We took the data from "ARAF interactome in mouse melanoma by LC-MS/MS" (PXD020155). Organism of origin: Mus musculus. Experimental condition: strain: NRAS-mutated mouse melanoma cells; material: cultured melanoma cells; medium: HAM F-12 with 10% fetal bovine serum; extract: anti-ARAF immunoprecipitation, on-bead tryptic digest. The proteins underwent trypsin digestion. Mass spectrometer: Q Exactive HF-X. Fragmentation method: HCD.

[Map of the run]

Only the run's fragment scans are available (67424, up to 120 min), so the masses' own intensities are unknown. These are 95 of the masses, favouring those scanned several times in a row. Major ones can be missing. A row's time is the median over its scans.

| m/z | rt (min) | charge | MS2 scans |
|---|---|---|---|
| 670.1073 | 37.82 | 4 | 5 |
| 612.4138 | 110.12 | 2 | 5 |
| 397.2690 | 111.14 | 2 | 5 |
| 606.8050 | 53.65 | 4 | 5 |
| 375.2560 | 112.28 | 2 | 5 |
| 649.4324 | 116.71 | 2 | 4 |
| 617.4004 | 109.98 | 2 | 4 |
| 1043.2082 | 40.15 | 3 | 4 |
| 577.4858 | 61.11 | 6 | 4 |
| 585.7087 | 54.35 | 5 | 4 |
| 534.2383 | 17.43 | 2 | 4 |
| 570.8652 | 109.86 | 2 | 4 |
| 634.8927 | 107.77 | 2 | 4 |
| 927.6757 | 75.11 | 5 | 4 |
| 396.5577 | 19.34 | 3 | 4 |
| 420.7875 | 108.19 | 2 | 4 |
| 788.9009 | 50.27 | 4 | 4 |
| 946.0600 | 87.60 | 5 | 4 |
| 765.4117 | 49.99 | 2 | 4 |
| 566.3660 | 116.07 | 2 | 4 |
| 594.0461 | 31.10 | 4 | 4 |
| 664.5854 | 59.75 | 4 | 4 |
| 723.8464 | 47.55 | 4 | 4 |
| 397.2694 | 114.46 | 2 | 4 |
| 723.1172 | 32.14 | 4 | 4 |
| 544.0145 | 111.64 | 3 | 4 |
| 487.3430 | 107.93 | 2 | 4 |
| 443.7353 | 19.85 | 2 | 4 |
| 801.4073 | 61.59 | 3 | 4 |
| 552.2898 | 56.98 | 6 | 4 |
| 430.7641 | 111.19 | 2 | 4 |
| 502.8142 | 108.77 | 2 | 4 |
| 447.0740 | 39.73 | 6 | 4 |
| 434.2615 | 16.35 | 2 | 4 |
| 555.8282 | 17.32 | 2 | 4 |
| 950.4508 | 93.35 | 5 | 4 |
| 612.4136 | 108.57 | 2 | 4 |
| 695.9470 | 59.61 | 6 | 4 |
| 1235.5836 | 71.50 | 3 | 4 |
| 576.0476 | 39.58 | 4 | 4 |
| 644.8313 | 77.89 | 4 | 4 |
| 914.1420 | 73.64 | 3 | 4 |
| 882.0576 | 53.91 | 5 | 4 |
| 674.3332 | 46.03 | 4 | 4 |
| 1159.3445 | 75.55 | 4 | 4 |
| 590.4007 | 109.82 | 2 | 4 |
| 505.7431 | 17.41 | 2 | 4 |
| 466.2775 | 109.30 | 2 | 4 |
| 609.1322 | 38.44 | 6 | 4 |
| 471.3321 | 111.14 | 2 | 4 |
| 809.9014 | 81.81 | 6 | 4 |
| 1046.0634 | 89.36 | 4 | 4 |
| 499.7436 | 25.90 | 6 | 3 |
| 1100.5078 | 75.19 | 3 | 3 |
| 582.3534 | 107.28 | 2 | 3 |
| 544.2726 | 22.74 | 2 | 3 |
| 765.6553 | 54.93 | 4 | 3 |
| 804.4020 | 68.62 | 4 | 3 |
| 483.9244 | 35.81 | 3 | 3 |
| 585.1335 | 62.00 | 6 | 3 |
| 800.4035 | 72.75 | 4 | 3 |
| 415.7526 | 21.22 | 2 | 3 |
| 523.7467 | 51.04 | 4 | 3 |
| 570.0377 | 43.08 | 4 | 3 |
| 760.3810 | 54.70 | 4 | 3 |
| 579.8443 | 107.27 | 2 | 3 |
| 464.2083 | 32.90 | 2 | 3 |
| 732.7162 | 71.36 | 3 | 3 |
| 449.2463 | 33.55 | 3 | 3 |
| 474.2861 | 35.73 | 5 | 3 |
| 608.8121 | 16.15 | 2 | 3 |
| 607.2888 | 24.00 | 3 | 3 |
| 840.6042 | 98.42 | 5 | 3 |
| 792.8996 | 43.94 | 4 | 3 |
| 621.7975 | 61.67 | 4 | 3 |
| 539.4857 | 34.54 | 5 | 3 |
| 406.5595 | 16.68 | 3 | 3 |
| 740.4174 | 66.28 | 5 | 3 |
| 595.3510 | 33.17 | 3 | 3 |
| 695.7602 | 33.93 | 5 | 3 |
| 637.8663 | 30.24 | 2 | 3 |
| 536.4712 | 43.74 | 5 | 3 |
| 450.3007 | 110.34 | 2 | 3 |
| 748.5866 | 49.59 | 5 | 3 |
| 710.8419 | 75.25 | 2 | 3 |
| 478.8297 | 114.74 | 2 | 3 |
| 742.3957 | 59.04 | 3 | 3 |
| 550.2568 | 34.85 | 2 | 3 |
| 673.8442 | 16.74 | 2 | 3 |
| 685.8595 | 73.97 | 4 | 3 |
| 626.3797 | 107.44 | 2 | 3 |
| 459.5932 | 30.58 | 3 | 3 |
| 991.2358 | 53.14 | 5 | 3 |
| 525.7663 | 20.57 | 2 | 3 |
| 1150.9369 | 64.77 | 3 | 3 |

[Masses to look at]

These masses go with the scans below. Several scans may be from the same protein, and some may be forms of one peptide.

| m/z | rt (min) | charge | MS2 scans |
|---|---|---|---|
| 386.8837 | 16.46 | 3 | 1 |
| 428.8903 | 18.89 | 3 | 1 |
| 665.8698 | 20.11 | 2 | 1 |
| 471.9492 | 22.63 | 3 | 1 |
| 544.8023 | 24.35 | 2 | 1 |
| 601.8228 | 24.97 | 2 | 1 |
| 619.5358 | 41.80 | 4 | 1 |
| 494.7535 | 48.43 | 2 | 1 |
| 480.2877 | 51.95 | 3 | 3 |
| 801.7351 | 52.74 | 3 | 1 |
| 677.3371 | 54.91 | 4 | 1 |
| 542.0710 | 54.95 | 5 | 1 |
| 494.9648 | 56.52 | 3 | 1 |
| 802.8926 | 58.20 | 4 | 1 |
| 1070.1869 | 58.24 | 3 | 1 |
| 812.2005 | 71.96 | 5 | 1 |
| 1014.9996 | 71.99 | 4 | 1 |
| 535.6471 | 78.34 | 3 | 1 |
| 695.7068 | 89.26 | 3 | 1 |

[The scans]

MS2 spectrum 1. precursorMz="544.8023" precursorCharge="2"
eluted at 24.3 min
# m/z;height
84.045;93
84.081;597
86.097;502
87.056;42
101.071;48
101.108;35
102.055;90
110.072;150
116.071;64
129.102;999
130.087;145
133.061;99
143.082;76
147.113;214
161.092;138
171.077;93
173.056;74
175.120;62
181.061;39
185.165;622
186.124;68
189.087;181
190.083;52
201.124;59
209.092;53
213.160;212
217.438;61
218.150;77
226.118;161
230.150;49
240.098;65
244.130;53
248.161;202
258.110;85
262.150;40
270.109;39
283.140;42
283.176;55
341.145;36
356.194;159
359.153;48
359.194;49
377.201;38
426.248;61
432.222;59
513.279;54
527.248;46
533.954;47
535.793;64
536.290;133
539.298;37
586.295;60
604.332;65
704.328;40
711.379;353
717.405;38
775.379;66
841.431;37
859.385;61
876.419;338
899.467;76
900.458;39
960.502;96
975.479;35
Interpretation: KDQINIETK
Conf.: near certain, 99%
Alternatives: none found
Protein: Regulator of nonsense transcripts 2 (Upf2, A2AT37)
Annotated peaks:
  147.113 y1
  248.161 y2
  377.201 y3
  604.332 y5
  960.502 y8
  244.130 b2
  129.102 y1-H2O
  130.087 y1-NH3
  230.150 y2-H2O
  359.194 y3-H2O
  226.118 b2-H2O
  101.108 a1
  535.793 parent-H2O++
  536.290 parent-NH3++
  356.194 int(QIN)
  84.045 imm. E-H2O
  84.081 imm. K-NH3
  86.097 imm. L/I
  87.056 imm. N
  101.071 imm. Q
  102.055 imm. E

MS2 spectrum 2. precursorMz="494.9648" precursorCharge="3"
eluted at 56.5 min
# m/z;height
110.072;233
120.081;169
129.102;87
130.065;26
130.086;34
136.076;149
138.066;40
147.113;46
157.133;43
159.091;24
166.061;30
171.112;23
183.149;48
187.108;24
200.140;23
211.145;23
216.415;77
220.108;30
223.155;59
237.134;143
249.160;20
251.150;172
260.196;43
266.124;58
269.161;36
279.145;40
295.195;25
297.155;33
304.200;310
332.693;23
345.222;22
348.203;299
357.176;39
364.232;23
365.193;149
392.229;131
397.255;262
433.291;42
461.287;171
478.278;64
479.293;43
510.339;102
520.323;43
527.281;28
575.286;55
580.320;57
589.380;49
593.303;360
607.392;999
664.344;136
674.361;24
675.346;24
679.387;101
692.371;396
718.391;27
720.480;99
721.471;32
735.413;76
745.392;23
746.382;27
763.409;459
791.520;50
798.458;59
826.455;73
Interpretation: VHQLDVAIPLHLK
Conf.: near certain, 98%
Alternatives: none found
Protein: Regulator of nonsense transcripts 2 (Upf2, A2AT37)
Annotated peaks:
  147.113 y1
  260.196 y2
  397.255 y3
  510.339 y4
  607.392 y5
  304.200 y5++
  720.480 y6
  791.520 y7
  237.134 b2
  365.193 b3
  478.278 b4
  593.303 b5
  297.155 b5++
  692.371 b6
  763.409 b7
  129.102 y1-H2O
  130.086 y1-NH3
  674.361 b6-H2O
  675.346 b6-NH3
  745.392 b7-H2O
  746.382 b7-NH3
  735.413 a7
  171.112 int(VA)
  183.149 int(IP-CO)
  211.145 int(IP)
  223.155 int(LH-CO)
  251.150 int(LH)
  266.124 int(HQ)
  348.203 int(PLH)
  357.176 int(QLD)
  364.232 int(LHL)
  461.287 int(IPLH)
  110.072 imm. H

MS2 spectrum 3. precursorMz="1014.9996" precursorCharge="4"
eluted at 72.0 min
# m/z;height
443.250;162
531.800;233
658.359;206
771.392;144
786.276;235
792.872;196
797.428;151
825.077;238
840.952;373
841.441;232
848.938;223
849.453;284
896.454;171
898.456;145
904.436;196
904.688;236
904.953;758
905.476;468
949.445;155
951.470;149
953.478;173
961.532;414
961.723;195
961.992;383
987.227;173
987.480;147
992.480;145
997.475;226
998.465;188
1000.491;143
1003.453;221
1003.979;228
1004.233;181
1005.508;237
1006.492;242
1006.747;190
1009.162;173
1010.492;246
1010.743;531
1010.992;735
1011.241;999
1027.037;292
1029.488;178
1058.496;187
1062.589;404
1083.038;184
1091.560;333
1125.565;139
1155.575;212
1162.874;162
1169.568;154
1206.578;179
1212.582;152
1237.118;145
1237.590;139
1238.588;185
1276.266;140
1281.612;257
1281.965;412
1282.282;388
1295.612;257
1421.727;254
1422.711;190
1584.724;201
Interpretation: LTLDINERQEQEDYQEMLQSLAQRPAPANTNRER
Conf.: very likely, 90%
Alternatives: none found
Protein: Regulator of nonsense transcripts 2 (Upf2, A2AT37)
Annotated peaks:
  1125.565 y10
  797.428 y14++
  840.952 y15++
  961.532 y17++
  1027.037 y18++
  1091.560 y19++
  1155.575 y20++
  1237.118 y21++
  825.077 y21+++
  1281.612 y32+++
  443.250 b4
  1584.724 b13
  792.872 b13++
  1010.492 b25+++
  771.392 y6-H2O
  896.454 y16-NH3++
  1083.038 y19-NH3++
  1010.743 parent-NH3++++
  1010.992 parent-NH3++++ M+1
  1011.241 parent-NH3++++ M+2

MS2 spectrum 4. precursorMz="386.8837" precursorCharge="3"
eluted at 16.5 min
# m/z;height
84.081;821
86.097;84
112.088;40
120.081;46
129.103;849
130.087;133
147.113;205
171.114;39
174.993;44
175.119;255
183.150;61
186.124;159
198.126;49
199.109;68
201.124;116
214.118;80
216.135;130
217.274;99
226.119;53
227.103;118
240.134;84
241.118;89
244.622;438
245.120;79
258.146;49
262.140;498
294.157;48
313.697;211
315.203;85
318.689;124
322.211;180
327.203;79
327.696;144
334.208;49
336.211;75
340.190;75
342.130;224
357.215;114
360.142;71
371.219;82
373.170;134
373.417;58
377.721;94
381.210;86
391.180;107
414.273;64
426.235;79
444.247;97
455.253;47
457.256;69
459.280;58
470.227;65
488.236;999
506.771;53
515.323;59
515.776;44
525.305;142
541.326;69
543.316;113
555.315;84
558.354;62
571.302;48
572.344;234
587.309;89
Interpretation: KEVSKVPEDK
Conf.: near certain, 99%
Alternatives: none found
Protein: Regulator of nonsense transcripts 2 (Upf2, A2AT37)
Annotated peaks:
  147.113 y1
  262.140 y2
  391.180 y3
  488.236 y4
  244.622 y4++
  587.309 y5
  294.157 y5++
  515.776 y9++
  258.146 b2
  357.215 b3
  444.247 b4
  572.344 b5
  336.211 b6++
  506.771 b9++
  129.103 y1-H2O
  130.087 y1-NH3
  373.170 y3-H2O
  470.227 y4-H2O
  240.134 b2-H2O
  241.118 b2-NH3
  340.190 b3-NH3
  426.235 b4-H2O
  555.315 b5-NH3
  327.203 b6-H2O++
  327.696 b6-NH3++
  381.210 parent-NH3+++
  198.126 int(SK-H2O)
  199.109 int(PE-CO)
  216.135 int(SK)
  227.103 int(PE)
  315.203 int(VSK)
  342.130 int(PED)
  414.273 int(VSKV)
  84.081 imm. K-NH3

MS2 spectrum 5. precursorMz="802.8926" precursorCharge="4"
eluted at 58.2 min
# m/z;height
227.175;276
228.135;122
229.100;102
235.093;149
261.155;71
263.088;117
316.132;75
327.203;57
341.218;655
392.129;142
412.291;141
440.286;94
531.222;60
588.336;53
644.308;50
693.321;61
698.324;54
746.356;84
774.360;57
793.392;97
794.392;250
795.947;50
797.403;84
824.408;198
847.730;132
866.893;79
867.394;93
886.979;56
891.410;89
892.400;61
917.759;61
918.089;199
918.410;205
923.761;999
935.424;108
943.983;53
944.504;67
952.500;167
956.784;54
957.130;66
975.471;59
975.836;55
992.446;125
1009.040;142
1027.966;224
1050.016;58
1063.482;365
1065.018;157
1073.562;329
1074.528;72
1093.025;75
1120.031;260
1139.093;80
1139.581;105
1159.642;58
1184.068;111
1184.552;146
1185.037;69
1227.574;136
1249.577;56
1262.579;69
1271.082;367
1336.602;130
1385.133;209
Interpretation: ILNVPMSSQLAANHWNQQQAEQEERMR
Conf.: near certain, 99%
Alternatives: none found
Protein: Regulator of nonsense transcripts 2 (Upf2, A2AT37)
Annotated peaks:
  866.893 y13++
  935.424 y14++
  992.446 y15++
  1027.966 y16++
  1063.482 y17++
  1120.031 y18++
  1184.068 y19++
  1227.574 y20++
  1271.082 y21++
  847.730 y21+++
  1336.602 y22++
  891.410 y22+++
  1385.133 y23++
  923.761 y23+++
  956.784 y24+++
  227.175 b2
  341.218 b3
  440.286 b4
  1262.579 y21-NH3++
  952.500 b9-H2O
  943.983 b17-H2O++
  412.291 a4
  228.135 int(LN)
  229.100 int(PM)
  316.132 int(PMS)
  327.203 int(LNV)
  531.222 int(PMSSQ)
  644.308 int(PMSSQL)
  867.394 y13++ M+1

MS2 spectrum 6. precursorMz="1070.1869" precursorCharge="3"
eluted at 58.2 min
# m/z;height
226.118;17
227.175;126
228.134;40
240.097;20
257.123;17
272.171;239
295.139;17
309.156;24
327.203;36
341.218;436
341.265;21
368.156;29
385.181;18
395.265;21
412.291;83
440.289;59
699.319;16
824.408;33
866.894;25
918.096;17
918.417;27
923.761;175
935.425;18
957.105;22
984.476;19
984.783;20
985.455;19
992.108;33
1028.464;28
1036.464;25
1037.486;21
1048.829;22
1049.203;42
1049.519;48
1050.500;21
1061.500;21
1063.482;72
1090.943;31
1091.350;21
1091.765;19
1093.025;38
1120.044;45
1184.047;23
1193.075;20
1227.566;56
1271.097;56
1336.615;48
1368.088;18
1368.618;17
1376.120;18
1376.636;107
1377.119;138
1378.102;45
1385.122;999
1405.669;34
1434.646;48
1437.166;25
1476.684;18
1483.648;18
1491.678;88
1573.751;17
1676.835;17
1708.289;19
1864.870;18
Same neutral mass as scan 5, at another charge and at about the same time. Recurring here: scan 5's y14++, y17++, y18++, y19++, y20++, y21++, y22++ and y23++.
Interpretation: ILNVPMSSQLAANHWNQQQAEQEERMR
Conf.: very likely, 90%
Alternatives: none found
Protein: Regulator of nonsense transcripts 2 (Upf2, A2AT37)
Annotated peaks:
  866.894 y13++
  935.425 y14++
  1063.482 y17++
  1120.044 y18++
  1184.047 y19++
  1227.566 y20++
  1271.097 y21++
  1336.615 y22++
  1385.122 y23++
  1434.646 y24++
  1491.678 y25++
  227.175 b2
  341.218 b3
  440.289 b4
  1376.120 y23-H2O++
  1376.636 y23-NH3++
  412.291 a4
  228.134 int(LN)
  257.123 int(QQ)
  327.203 int(LNV)
  385.181 int(QQQ)

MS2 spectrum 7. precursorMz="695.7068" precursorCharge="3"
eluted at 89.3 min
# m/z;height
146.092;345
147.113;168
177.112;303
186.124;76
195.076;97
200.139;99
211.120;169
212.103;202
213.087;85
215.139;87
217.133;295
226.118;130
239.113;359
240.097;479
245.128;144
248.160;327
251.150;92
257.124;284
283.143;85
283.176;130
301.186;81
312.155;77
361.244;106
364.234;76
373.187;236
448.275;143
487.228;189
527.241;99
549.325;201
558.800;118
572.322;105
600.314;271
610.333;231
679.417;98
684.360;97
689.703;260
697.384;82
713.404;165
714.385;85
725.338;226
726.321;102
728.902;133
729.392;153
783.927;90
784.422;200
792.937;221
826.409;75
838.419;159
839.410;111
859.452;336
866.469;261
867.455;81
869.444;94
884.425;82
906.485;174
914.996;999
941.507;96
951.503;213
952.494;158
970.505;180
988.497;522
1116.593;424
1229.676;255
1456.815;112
Interpretation: QQPFQNLLKEYFTSLTK
Conf.: near certain, 99%
Alternatives: none found
Protein: Regulator of nonsense transcripts 2 (Upf2, A2AT37)
Annotated peaks:
  147.113 y1
  248.160 y2
  361.244 y3
  448.275 y4
  549.325 y5
  859.452 y7
  988.497 y8
  1116.593 y9
  558.800 y9++
  1229.676 y10
  1456.815 y12
  728.902 y12++
  792.937 y13++
  866.469 y14++
  914.996 y15++
  610.333 y15+++
  257.124 b2
  783.927 y13-H2O++
  784.422 y13-NH3++
  906.485 y15-NH3++
  239.113 b2-H2O
  240.097 b2-NH3
  725.338 b6-H2O
  726.321 b6-NH3
  838.419 b7-H2O
  839.410 b7-NH3
  951.503 b8-H2O
  952.494 b8-NH3
  689.703 parent-H2O+++
  215.139 int(LT)
  217.133 int(PF-CO)
  226.118 int(QP)
  245.128 int(PF)
  373.187 int(QPF)
  487.228 int(PFQN)
  600.314 int(PFQNL)

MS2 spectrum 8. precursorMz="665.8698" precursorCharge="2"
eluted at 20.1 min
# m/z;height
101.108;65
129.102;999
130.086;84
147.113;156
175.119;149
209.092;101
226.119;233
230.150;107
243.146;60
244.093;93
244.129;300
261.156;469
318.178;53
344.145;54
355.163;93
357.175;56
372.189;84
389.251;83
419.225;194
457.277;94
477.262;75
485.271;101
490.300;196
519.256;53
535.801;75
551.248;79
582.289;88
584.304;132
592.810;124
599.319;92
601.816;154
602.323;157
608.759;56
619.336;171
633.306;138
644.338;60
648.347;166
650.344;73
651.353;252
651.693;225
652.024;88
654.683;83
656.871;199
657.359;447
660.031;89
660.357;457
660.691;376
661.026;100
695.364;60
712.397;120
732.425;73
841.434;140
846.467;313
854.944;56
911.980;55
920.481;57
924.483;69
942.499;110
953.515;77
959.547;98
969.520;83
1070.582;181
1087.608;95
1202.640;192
Relative to scan 1, the neutral mass is about 242.14 Da heavier. Shared peaks include that scan's b2 and y1. Shifted by that mass: that scan's y2 to 490.300 (y4 here), y3 to 619.336 (y5 here), y5 to 846.467 (y7 here), y8 to 1202.640 (y10 here).
Interpretation: KDQINIETKNK
Conf.: near certain, 99%
Alternatives: none found
Protein: Regulator of nonsense transcripts 2 (Upf2, A2AT37)
Annotated peaks:
  147.113 y1
  261.156 y2
  389.251 y3
  490.300 y4
  619.336 y5
  732.425 y6
  846.467 y7
  959.547 y8
  1087.608 y9
  1202.640 y10
  601.816 y10++
  244.129 b2
  372.189 b3
  485.271 b4
  599.319 b5
  712.397 b6
  841.434 b7
  942.499 b8
  1070.582 b9
  535.801 b9++
  592.810 b10++
  129.102 y1-H2O
  130.086 y1-NH3
  243.146 y2-H2O
  602.323 y5-NH3
  226.119 b2-H2O
  355.163 b3-NH3
  582.289 b5-NH3
  695.364 b6-NH3
  924.483 b8-H2O
  584.304 b10-NH3++
  101.108 a1
  457.277 a4
  656.871 parent-H2O++
  657.359 parent-NH3++
  230.150 int(TK)
  244.093 int(DQ)
  357.175 int(DQI)

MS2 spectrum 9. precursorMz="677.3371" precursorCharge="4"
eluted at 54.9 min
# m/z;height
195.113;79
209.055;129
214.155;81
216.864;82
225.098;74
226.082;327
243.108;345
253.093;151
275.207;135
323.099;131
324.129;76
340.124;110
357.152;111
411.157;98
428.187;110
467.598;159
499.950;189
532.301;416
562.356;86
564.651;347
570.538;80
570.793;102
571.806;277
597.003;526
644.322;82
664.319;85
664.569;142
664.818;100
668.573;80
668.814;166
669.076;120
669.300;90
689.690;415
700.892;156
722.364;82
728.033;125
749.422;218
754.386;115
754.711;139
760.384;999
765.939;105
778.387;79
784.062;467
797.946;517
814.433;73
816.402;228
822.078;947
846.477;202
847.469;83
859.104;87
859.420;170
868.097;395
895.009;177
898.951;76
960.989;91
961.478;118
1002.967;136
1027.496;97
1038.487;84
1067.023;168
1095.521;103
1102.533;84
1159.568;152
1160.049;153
Interpretation: NQNAPDNRPEENFFSRLDSSLKK
Conf.: very likely, 90%
Alternatives: none found
Protein: Regulator of nonsense transcripts 2 (Upf2, A2AT37)
Annotated peaks:
  275.207 y2
  562.356 y5
  689.690 y17+++
  728.033 y18+++
  760.384 y19+++
  784.062 y20+++
  822.078 y21+++
  243.108 b2
  357.152 b3
  428.187 b4
  225.098 b2-H2O
  226.082 b2-NH3
  340.124 b3-NH3
  411.157 b4-NH3

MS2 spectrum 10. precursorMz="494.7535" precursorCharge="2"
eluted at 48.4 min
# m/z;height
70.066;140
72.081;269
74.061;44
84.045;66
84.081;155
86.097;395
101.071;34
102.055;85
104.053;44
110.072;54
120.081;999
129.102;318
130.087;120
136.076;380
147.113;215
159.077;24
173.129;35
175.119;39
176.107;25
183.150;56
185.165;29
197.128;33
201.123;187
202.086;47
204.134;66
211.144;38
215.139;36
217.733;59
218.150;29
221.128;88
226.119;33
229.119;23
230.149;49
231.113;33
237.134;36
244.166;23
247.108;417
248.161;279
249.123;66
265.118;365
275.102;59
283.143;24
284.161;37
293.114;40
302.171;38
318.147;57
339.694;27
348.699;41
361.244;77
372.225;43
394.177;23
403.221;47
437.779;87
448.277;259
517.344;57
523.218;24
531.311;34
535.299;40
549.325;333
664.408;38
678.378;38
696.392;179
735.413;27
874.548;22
Relative to scan 7, this peptide measures about 1096.61 Da lighter. Recurring here: scan 7's y1, y2, y3, y4 and y5.
Interpretation: EYFTSLTK
Conf.: near certain, 99%
Alternatives: none found
Protein: Regulator of nonsense transcripts 2 (Upf2, A2AT37)
Annotated peaks:
  147.113 y1
  248.161 y2
  361.244 y3
  448.277 y4
  549.325 y5
  696.392 y6
  348.699 y6++
  293.114 b2
  129.102 y1-H2O
  130.087 y1-NH3
  230.149 y2-H2O
  531.311 y5-H2O
  678.378 y6-H2O
  339.694 y6-H2O++
  275.102 b2-H2O
  523.218 b4-H2O
  102.055 a1
  265.118 a2
  173.129 int(SL-CO)
  197.128 int(LT-H2O)
  201.123 int(SL)
  215.139 int(LT)
  221.128 int(FT-CO)
  231.113 int(FT-H2O)
  249.123 int(FT)
  284.161 int(TSL-H2O)
  302.171 int(TSL)
  403.221 int(TSLT)
  74.061 imm. T
  84.045 imm. E-H2O
  84.081 imm. K-NH3
  86.097 imm. L/I
  120.081 imm. F
  136.076 imm. Y

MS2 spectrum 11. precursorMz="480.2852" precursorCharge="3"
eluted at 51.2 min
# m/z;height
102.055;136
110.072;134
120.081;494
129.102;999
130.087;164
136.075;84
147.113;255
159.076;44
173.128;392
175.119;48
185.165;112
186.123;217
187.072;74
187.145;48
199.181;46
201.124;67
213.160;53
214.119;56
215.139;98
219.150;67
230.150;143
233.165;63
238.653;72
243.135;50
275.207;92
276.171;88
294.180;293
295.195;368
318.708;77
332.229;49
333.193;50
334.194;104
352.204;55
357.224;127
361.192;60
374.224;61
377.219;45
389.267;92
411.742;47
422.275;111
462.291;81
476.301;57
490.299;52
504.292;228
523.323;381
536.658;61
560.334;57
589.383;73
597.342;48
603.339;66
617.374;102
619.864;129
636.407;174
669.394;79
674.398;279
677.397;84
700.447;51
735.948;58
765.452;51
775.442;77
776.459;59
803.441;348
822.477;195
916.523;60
Interpretation: TVRFIGELTKFK
Conf.: near certain, 99%
Alternatives: none found
Protein: Regulator of nonsense transcripts 2 (Upf2, A2AT37)
Annotated peaks:
  147.113 y1
  294.180 y2
  422.275 y3
  523.323 y4
  636.407 y5
  318.708 y5++
  765.452 y6
  822.477 y7
  411.742 y7++
  619.864 y10++
  669.394 y11++
  201.124 b2
  357.224 b3
  504.292 b4
  617.374 b5
  674.398 b6
  803.441 b7
  916.523 b8
  129.102 y1-H2O
  130.087 y1-NH3
  276.171 y2-H2O
  374.224 y6-H2O++
  173.128 a2
  476.301 a4
  589.383 a5
  775.442 a7
  159.076 int(GE-CO)
  187.072 int(GE)
  187.145 int(LT-CO)
  215.139 int(LT)
  230.150 int(TK)
  243.135 int(EL)
  377.219 int(TKF)
  490.299 int(LTKF)
  102.055 imm. E
  120.081 imm. F

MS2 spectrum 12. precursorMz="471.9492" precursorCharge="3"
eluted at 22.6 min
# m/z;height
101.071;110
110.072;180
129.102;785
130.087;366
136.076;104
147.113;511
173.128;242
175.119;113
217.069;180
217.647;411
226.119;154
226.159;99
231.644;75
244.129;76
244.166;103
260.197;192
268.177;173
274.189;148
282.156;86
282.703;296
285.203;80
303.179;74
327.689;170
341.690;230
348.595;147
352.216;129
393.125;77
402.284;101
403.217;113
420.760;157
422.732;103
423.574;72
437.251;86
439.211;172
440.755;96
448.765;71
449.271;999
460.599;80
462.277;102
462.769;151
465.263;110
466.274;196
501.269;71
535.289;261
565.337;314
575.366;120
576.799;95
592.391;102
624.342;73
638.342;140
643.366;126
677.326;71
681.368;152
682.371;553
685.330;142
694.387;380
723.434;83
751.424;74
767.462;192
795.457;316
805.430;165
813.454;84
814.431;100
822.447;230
Interpretation: KRPPLQEYVRK
Conf.: near certain, 99%
Alternatives: none found
Protein: Regulator of nonsense transcripts 2 (Upf2, A2AT37)
Annotated peaks:
  147.113 y1
  402.284 y3
  694.387 y5
  822.447 y6
  643.366 y10++
  285.203 b2
  592.391 b5
  129.102 y1-H2O
  130.087 y1-NH3
  403.217 y6-NH3++
  268.177 b2-NH3
  462.277 b4-NH3
  231.644 b4-NH3++
  575.366 b5-NH3
  352.216 b6-NH3++
  466.274 parent-NH3+++
  101.071 imm. Q
  136.076 imm. Y

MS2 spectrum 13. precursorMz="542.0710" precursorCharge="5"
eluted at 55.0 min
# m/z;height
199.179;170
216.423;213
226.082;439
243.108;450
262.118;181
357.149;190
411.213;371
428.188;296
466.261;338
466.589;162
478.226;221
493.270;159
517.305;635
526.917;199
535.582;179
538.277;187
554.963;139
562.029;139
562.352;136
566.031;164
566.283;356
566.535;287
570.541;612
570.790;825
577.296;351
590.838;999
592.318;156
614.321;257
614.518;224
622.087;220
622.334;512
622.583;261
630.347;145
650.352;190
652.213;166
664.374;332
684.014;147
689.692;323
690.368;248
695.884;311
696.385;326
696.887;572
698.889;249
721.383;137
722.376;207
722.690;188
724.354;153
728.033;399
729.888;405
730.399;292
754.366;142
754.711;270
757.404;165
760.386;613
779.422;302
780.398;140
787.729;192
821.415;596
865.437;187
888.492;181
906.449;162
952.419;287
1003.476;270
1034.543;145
The same neutral mass as scan 9, at another charge and at about the same time. The peaks in common include scan 9's b2, b3, b4, y5, y17+++, y18+++ and y19+++.
Interpretation: NQNAPDNRPEENFFSRLDSSLKK
Conf.: very likely, 90%
Alternatives: none found
Protein: Regulator of nonsense transcripts 2 (Upf2, A2AT37)
Annotated peaks:
  562.352 y5
  517.305 y9++
  590.838 y10++
  664.374 y11++
  721.383 y12++
  689.692 y17+++
  728.033 y18+++
  760.386 y19+++
  243.108 b2
  357.149 b3
  428.188 b4
  226.082 b2-NH3
  538.277 int(FFSR)

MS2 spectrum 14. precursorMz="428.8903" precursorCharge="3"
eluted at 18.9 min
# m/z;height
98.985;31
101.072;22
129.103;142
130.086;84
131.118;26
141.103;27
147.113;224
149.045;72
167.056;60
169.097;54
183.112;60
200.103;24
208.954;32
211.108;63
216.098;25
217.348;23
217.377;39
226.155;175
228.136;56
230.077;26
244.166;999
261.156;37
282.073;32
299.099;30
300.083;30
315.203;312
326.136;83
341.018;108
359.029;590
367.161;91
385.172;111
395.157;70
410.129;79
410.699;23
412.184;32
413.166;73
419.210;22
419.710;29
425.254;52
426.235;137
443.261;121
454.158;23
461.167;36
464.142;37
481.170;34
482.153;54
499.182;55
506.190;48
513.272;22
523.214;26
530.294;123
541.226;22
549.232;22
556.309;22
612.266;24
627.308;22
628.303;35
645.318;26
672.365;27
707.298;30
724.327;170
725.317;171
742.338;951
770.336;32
Interpretation: unassigned

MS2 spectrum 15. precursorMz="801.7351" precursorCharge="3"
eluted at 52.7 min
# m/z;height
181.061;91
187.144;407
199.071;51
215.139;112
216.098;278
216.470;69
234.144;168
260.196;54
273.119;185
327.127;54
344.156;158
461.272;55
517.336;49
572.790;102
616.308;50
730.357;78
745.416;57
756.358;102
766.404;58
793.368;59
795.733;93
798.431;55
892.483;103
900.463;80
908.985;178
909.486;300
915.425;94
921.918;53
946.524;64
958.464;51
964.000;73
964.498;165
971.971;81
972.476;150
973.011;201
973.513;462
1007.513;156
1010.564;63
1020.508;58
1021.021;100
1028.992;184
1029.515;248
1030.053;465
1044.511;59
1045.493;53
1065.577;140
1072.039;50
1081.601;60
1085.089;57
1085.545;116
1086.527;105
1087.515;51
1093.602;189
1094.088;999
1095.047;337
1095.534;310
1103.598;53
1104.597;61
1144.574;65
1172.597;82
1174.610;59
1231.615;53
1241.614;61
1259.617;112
Interpretation: TITEQQRDSLSHDFNGLNLSK
Conf.: near certain, 99%
Alternatives: none found
Protein: Regulator of nonsense transcripts 2 (Upf2, A2AT37)
Annotated peaks:
  234.144 y2
  461.272 y4
  745.416 y7
  892.483 y8
  1007.513 y9
  1144.574 y10
  572.790 y10++
  1231.615 y11
  616.308 y11++
  1044.511 y18++
  1095.047 y19++
  730.357 y19+++
  215.139 b2
  972.476 b8
  1172.597 b10
  1259.617 b11
  756.358 b13++
  915.425 b16++
  971.971 b17++
  1028.992 b18++
  1085.545 b19++
  1086.527 y19-NH3++
  1241.614 b11-H2O
  187.144 a2
  795.733 parent-H2O+++
Apparently also in the isolation window: SQGAIQGRPPYAASAEEVAKELK (3+, m/z 800.75): b2 216.098, y2 260.196, b3 273.119, b4 344.156, y4 517.336, y10 1103.598

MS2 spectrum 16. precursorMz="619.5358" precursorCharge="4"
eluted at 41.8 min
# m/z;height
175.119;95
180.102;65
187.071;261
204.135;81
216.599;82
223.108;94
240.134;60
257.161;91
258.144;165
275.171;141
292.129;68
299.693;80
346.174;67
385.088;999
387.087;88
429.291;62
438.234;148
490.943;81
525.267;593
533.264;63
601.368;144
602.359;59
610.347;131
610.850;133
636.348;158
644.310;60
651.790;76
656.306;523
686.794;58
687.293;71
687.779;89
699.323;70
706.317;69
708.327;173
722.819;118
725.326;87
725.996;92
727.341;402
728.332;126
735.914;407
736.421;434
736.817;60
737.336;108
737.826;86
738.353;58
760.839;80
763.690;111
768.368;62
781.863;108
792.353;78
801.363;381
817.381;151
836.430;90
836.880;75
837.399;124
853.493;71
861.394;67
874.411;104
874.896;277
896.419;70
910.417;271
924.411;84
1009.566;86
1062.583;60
Interpretation: GELSEDRHKQYEEFAMSYQK
Conf.: very likely, 90%
Alternatives: none found
Protein: Regulator of nonsense transcripts 2 (Upf2, A2AT37)
Annotated peaks:
  275.171 y2
  438.234 y3
  525.267 y4
  656.306 y5
  727.341 y6
  874.411 y7
  725.996 y17+++
  763.690 y18+++
  187.071 b2
  924.411 b8
  801.363 b13++
  874.896 b14++
  910.417 b15++
  257.161 y2-H2O
  258.144 y2-NH3
  728.332 b12-NH3++
  792.353 b13-H2O++
  896.419 a8

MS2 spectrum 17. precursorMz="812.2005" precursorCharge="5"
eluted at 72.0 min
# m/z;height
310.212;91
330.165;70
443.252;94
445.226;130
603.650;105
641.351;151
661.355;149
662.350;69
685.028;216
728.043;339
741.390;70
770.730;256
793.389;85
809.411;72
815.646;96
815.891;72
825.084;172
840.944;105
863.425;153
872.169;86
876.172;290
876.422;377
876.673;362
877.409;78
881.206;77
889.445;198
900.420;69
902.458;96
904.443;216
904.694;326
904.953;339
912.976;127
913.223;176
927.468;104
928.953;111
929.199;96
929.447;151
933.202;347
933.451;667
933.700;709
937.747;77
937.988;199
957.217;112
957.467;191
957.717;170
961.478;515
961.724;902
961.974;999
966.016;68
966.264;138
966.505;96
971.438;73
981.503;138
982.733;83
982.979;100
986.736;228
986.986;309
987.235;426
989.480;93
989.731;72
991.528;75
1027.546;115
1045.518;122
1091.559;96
The same neutral mass as scan 3, at another charge and at about the same time. Shared peaks include that scan's b4, y15++, y19++ and y21+++.
Interpretation: LTLDINERQEQEDYQEMLQSLAQRPAPANTNRER
Conf.: very likely, 90%
Alternatives: none found
Protein: Regulator of nonsense transcripts 2 (Upf2, A2AT37)
Annotated peaks:
  840.944 y15++
  603.650 y16+++
  685.028 y18+++
  1091.559 y19++
  728.043 y19+++
  770.730 y20+++
  825.084 y21+++
  863.425 y22+++
  443.252 b4
  310.212 b3-H2O

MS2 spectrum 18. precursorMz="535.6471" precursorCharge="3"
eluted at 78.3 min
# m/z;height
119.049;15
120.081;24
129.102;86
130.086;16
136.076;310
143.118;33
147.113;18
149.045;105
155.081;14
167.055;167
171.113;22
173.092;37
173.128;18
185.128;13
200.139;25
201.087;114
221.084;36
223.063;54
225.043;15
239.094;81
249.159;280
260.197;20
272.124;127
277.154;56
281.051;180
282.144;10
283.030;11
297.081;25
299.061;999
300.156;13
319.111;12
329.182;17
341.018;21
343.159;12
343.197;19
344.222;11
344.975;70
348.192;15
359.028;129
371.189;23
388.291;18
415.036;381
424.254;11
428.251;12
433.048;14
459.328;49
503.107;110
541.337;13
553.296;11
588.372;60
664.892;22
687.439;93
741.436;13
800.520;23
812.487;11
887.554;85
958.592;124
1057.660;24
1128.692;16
Interpretation: YIAEAVASIVEAKLK
Conf.: near certain, 99%
Alternatives: none found
Protein: Regulator of nonsense transcripts 2 (Upf2, A2AT37)
Annotated peaks:
  147.113 y1
  260.197 y2
  388.291 y3
  459.328 y4
  588.372 y5
  687.439 y6
  344.222 y6++
  800.520 y7
  887.554 y8
  958.592 y9
  1057.660 y10
  1128.692 y11
  664.892 y13++
  277.154 b2
  348.192 b3
  129.102 y1-H2O
  130.086 y1-NH3
  249.159 a2
  272.124 int(AEA)
  282.144 int(EAV-H2O)
  300.156 int(EAV)
  329.182 int(EAK)
  371.189 int(AEAV)
  428.251 int(VEAK)
  136.076 imm. Y

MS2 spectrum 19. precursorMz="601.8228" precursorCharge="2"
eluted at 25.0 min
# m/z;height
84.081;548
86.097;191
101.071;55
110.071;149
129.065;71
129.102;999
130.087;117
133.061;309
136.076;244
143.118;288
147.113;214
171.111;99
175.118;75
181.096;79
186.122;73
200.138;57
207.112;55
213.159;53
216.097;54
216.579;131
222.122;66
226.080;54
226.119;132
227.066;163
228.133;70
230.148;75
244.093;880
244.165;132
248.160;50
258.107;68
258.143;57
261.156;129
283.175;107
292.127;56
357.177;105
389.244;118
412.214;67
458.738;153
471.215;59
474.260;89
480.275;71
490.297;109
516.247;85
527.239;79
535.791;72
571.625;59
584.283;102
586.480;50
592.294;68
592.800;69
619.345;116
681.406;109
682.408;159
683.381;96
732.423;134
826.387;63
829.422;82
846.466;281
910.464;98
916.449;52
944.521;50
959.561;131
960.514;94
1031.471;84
Relative to scan 8, the neutral mass is about 128.09 Da lighter. Recurring here: that scan's y1, y2, y4, y5, y6, y7 and y8. Moved by the same mass: scan 8's b3 to 244.093 (b2 here), b4 to 357.177 (b3 here), b5 to 471.215 (b4 here).
Interpretation: DQINIETKNK
Conf.: near certain, 99%
Alternatives: none found
Protein: Regulator of nonsense transcripts 2 (Upf2, A2AT37)
Annotated peaks:
  147.113 y1
  261.156 y2
  490.297 y4
  619.345 y5
  732.423 y6
  846.466 y7
  959.561 y8
  480.275 y8++
  244.093 b2
  357.177 b3
  471.215 b4
  129.102 y1-H2O
  130.087 y1-NH3
  535.791 y9-NH3++
  226.080 b2-H2O
  227.066 b2-NH3
  216.097 a2
  84.081 imm. K-NH3
  86.097 imm. L/I
  101.071 imm. Q

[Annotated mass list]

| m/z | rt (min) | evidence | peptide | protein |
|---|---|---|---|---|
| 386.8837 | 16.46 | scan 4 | KEVSKVPEDK | Upf2 |
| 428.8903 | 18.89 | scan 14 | unlabelled | - |
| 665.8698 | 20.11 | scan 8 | KDQINIETKNK | Upf2 |
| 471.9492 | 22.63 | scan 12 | KRPPLQEYVRK | Upf2 |
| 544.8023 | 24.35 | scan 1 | KDQINIETK | Upf2 |
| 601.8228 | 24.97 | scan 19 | DQINIETKNK | Upf2 |
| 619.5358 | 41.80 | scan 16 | GELSEDRHKQYEEFAMSYQK | Upf2 |
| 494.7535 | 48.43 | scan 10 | EYFTSLTK | Upf2 |
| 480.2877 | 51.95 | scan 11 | TVRFIGELTKFK | Upf2 |
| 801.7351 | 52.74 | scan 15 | TITEQQRDSLSHDFNGLNLSK | Upf2 |
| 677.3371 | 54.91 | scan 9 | NQNAPDNRPEENFFSRLDSSLKK | Upf2 |
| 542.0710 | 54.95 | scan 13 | NQNAPDNRPEENFFSRLDSSLKK | Upf2 |
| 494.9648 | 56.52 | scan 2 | VHQLDVAIPLHLK | Upf2 |
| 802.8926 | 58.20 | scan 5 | ILNVPMSSQLAANHWNQQQAEQEERMR | Upf2 |
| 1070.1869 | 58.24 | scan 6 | ILNVPMSSQLAANHWNQQQAEQEERMR | Upf2 |
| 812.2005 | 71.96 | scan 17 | LTLDINERQEQEDYQEMLQSLAQRPAPANTNRER | Upf2 |
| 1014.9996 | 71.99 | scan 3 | LTLDINERQEQEDYQEMLQSLAQRPAPANTNRER | Upf2 |
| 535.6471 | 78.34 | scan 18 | YIAEAVASIVEAKLK | Upf2 |
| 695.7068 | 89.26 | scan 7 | QQPFQNLLKEYFTSLTK | Upf2 |

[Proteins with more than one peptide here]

- Scans 1, 2, 3, 4, 5, 6, 7, 8, 9, 10, 11, 12, 13, 15, 16, 17, 18 and 19: 15 peptides of Regulator of nonsense transcripts 2 (Upf2, A2AT37). These scans cover residues 47-56, 147-169, 179-214, 348-364, 388-407, 653-675, 765-775, 1132-1144, 1182-1208 and 1212-1245 of its 1269 residues.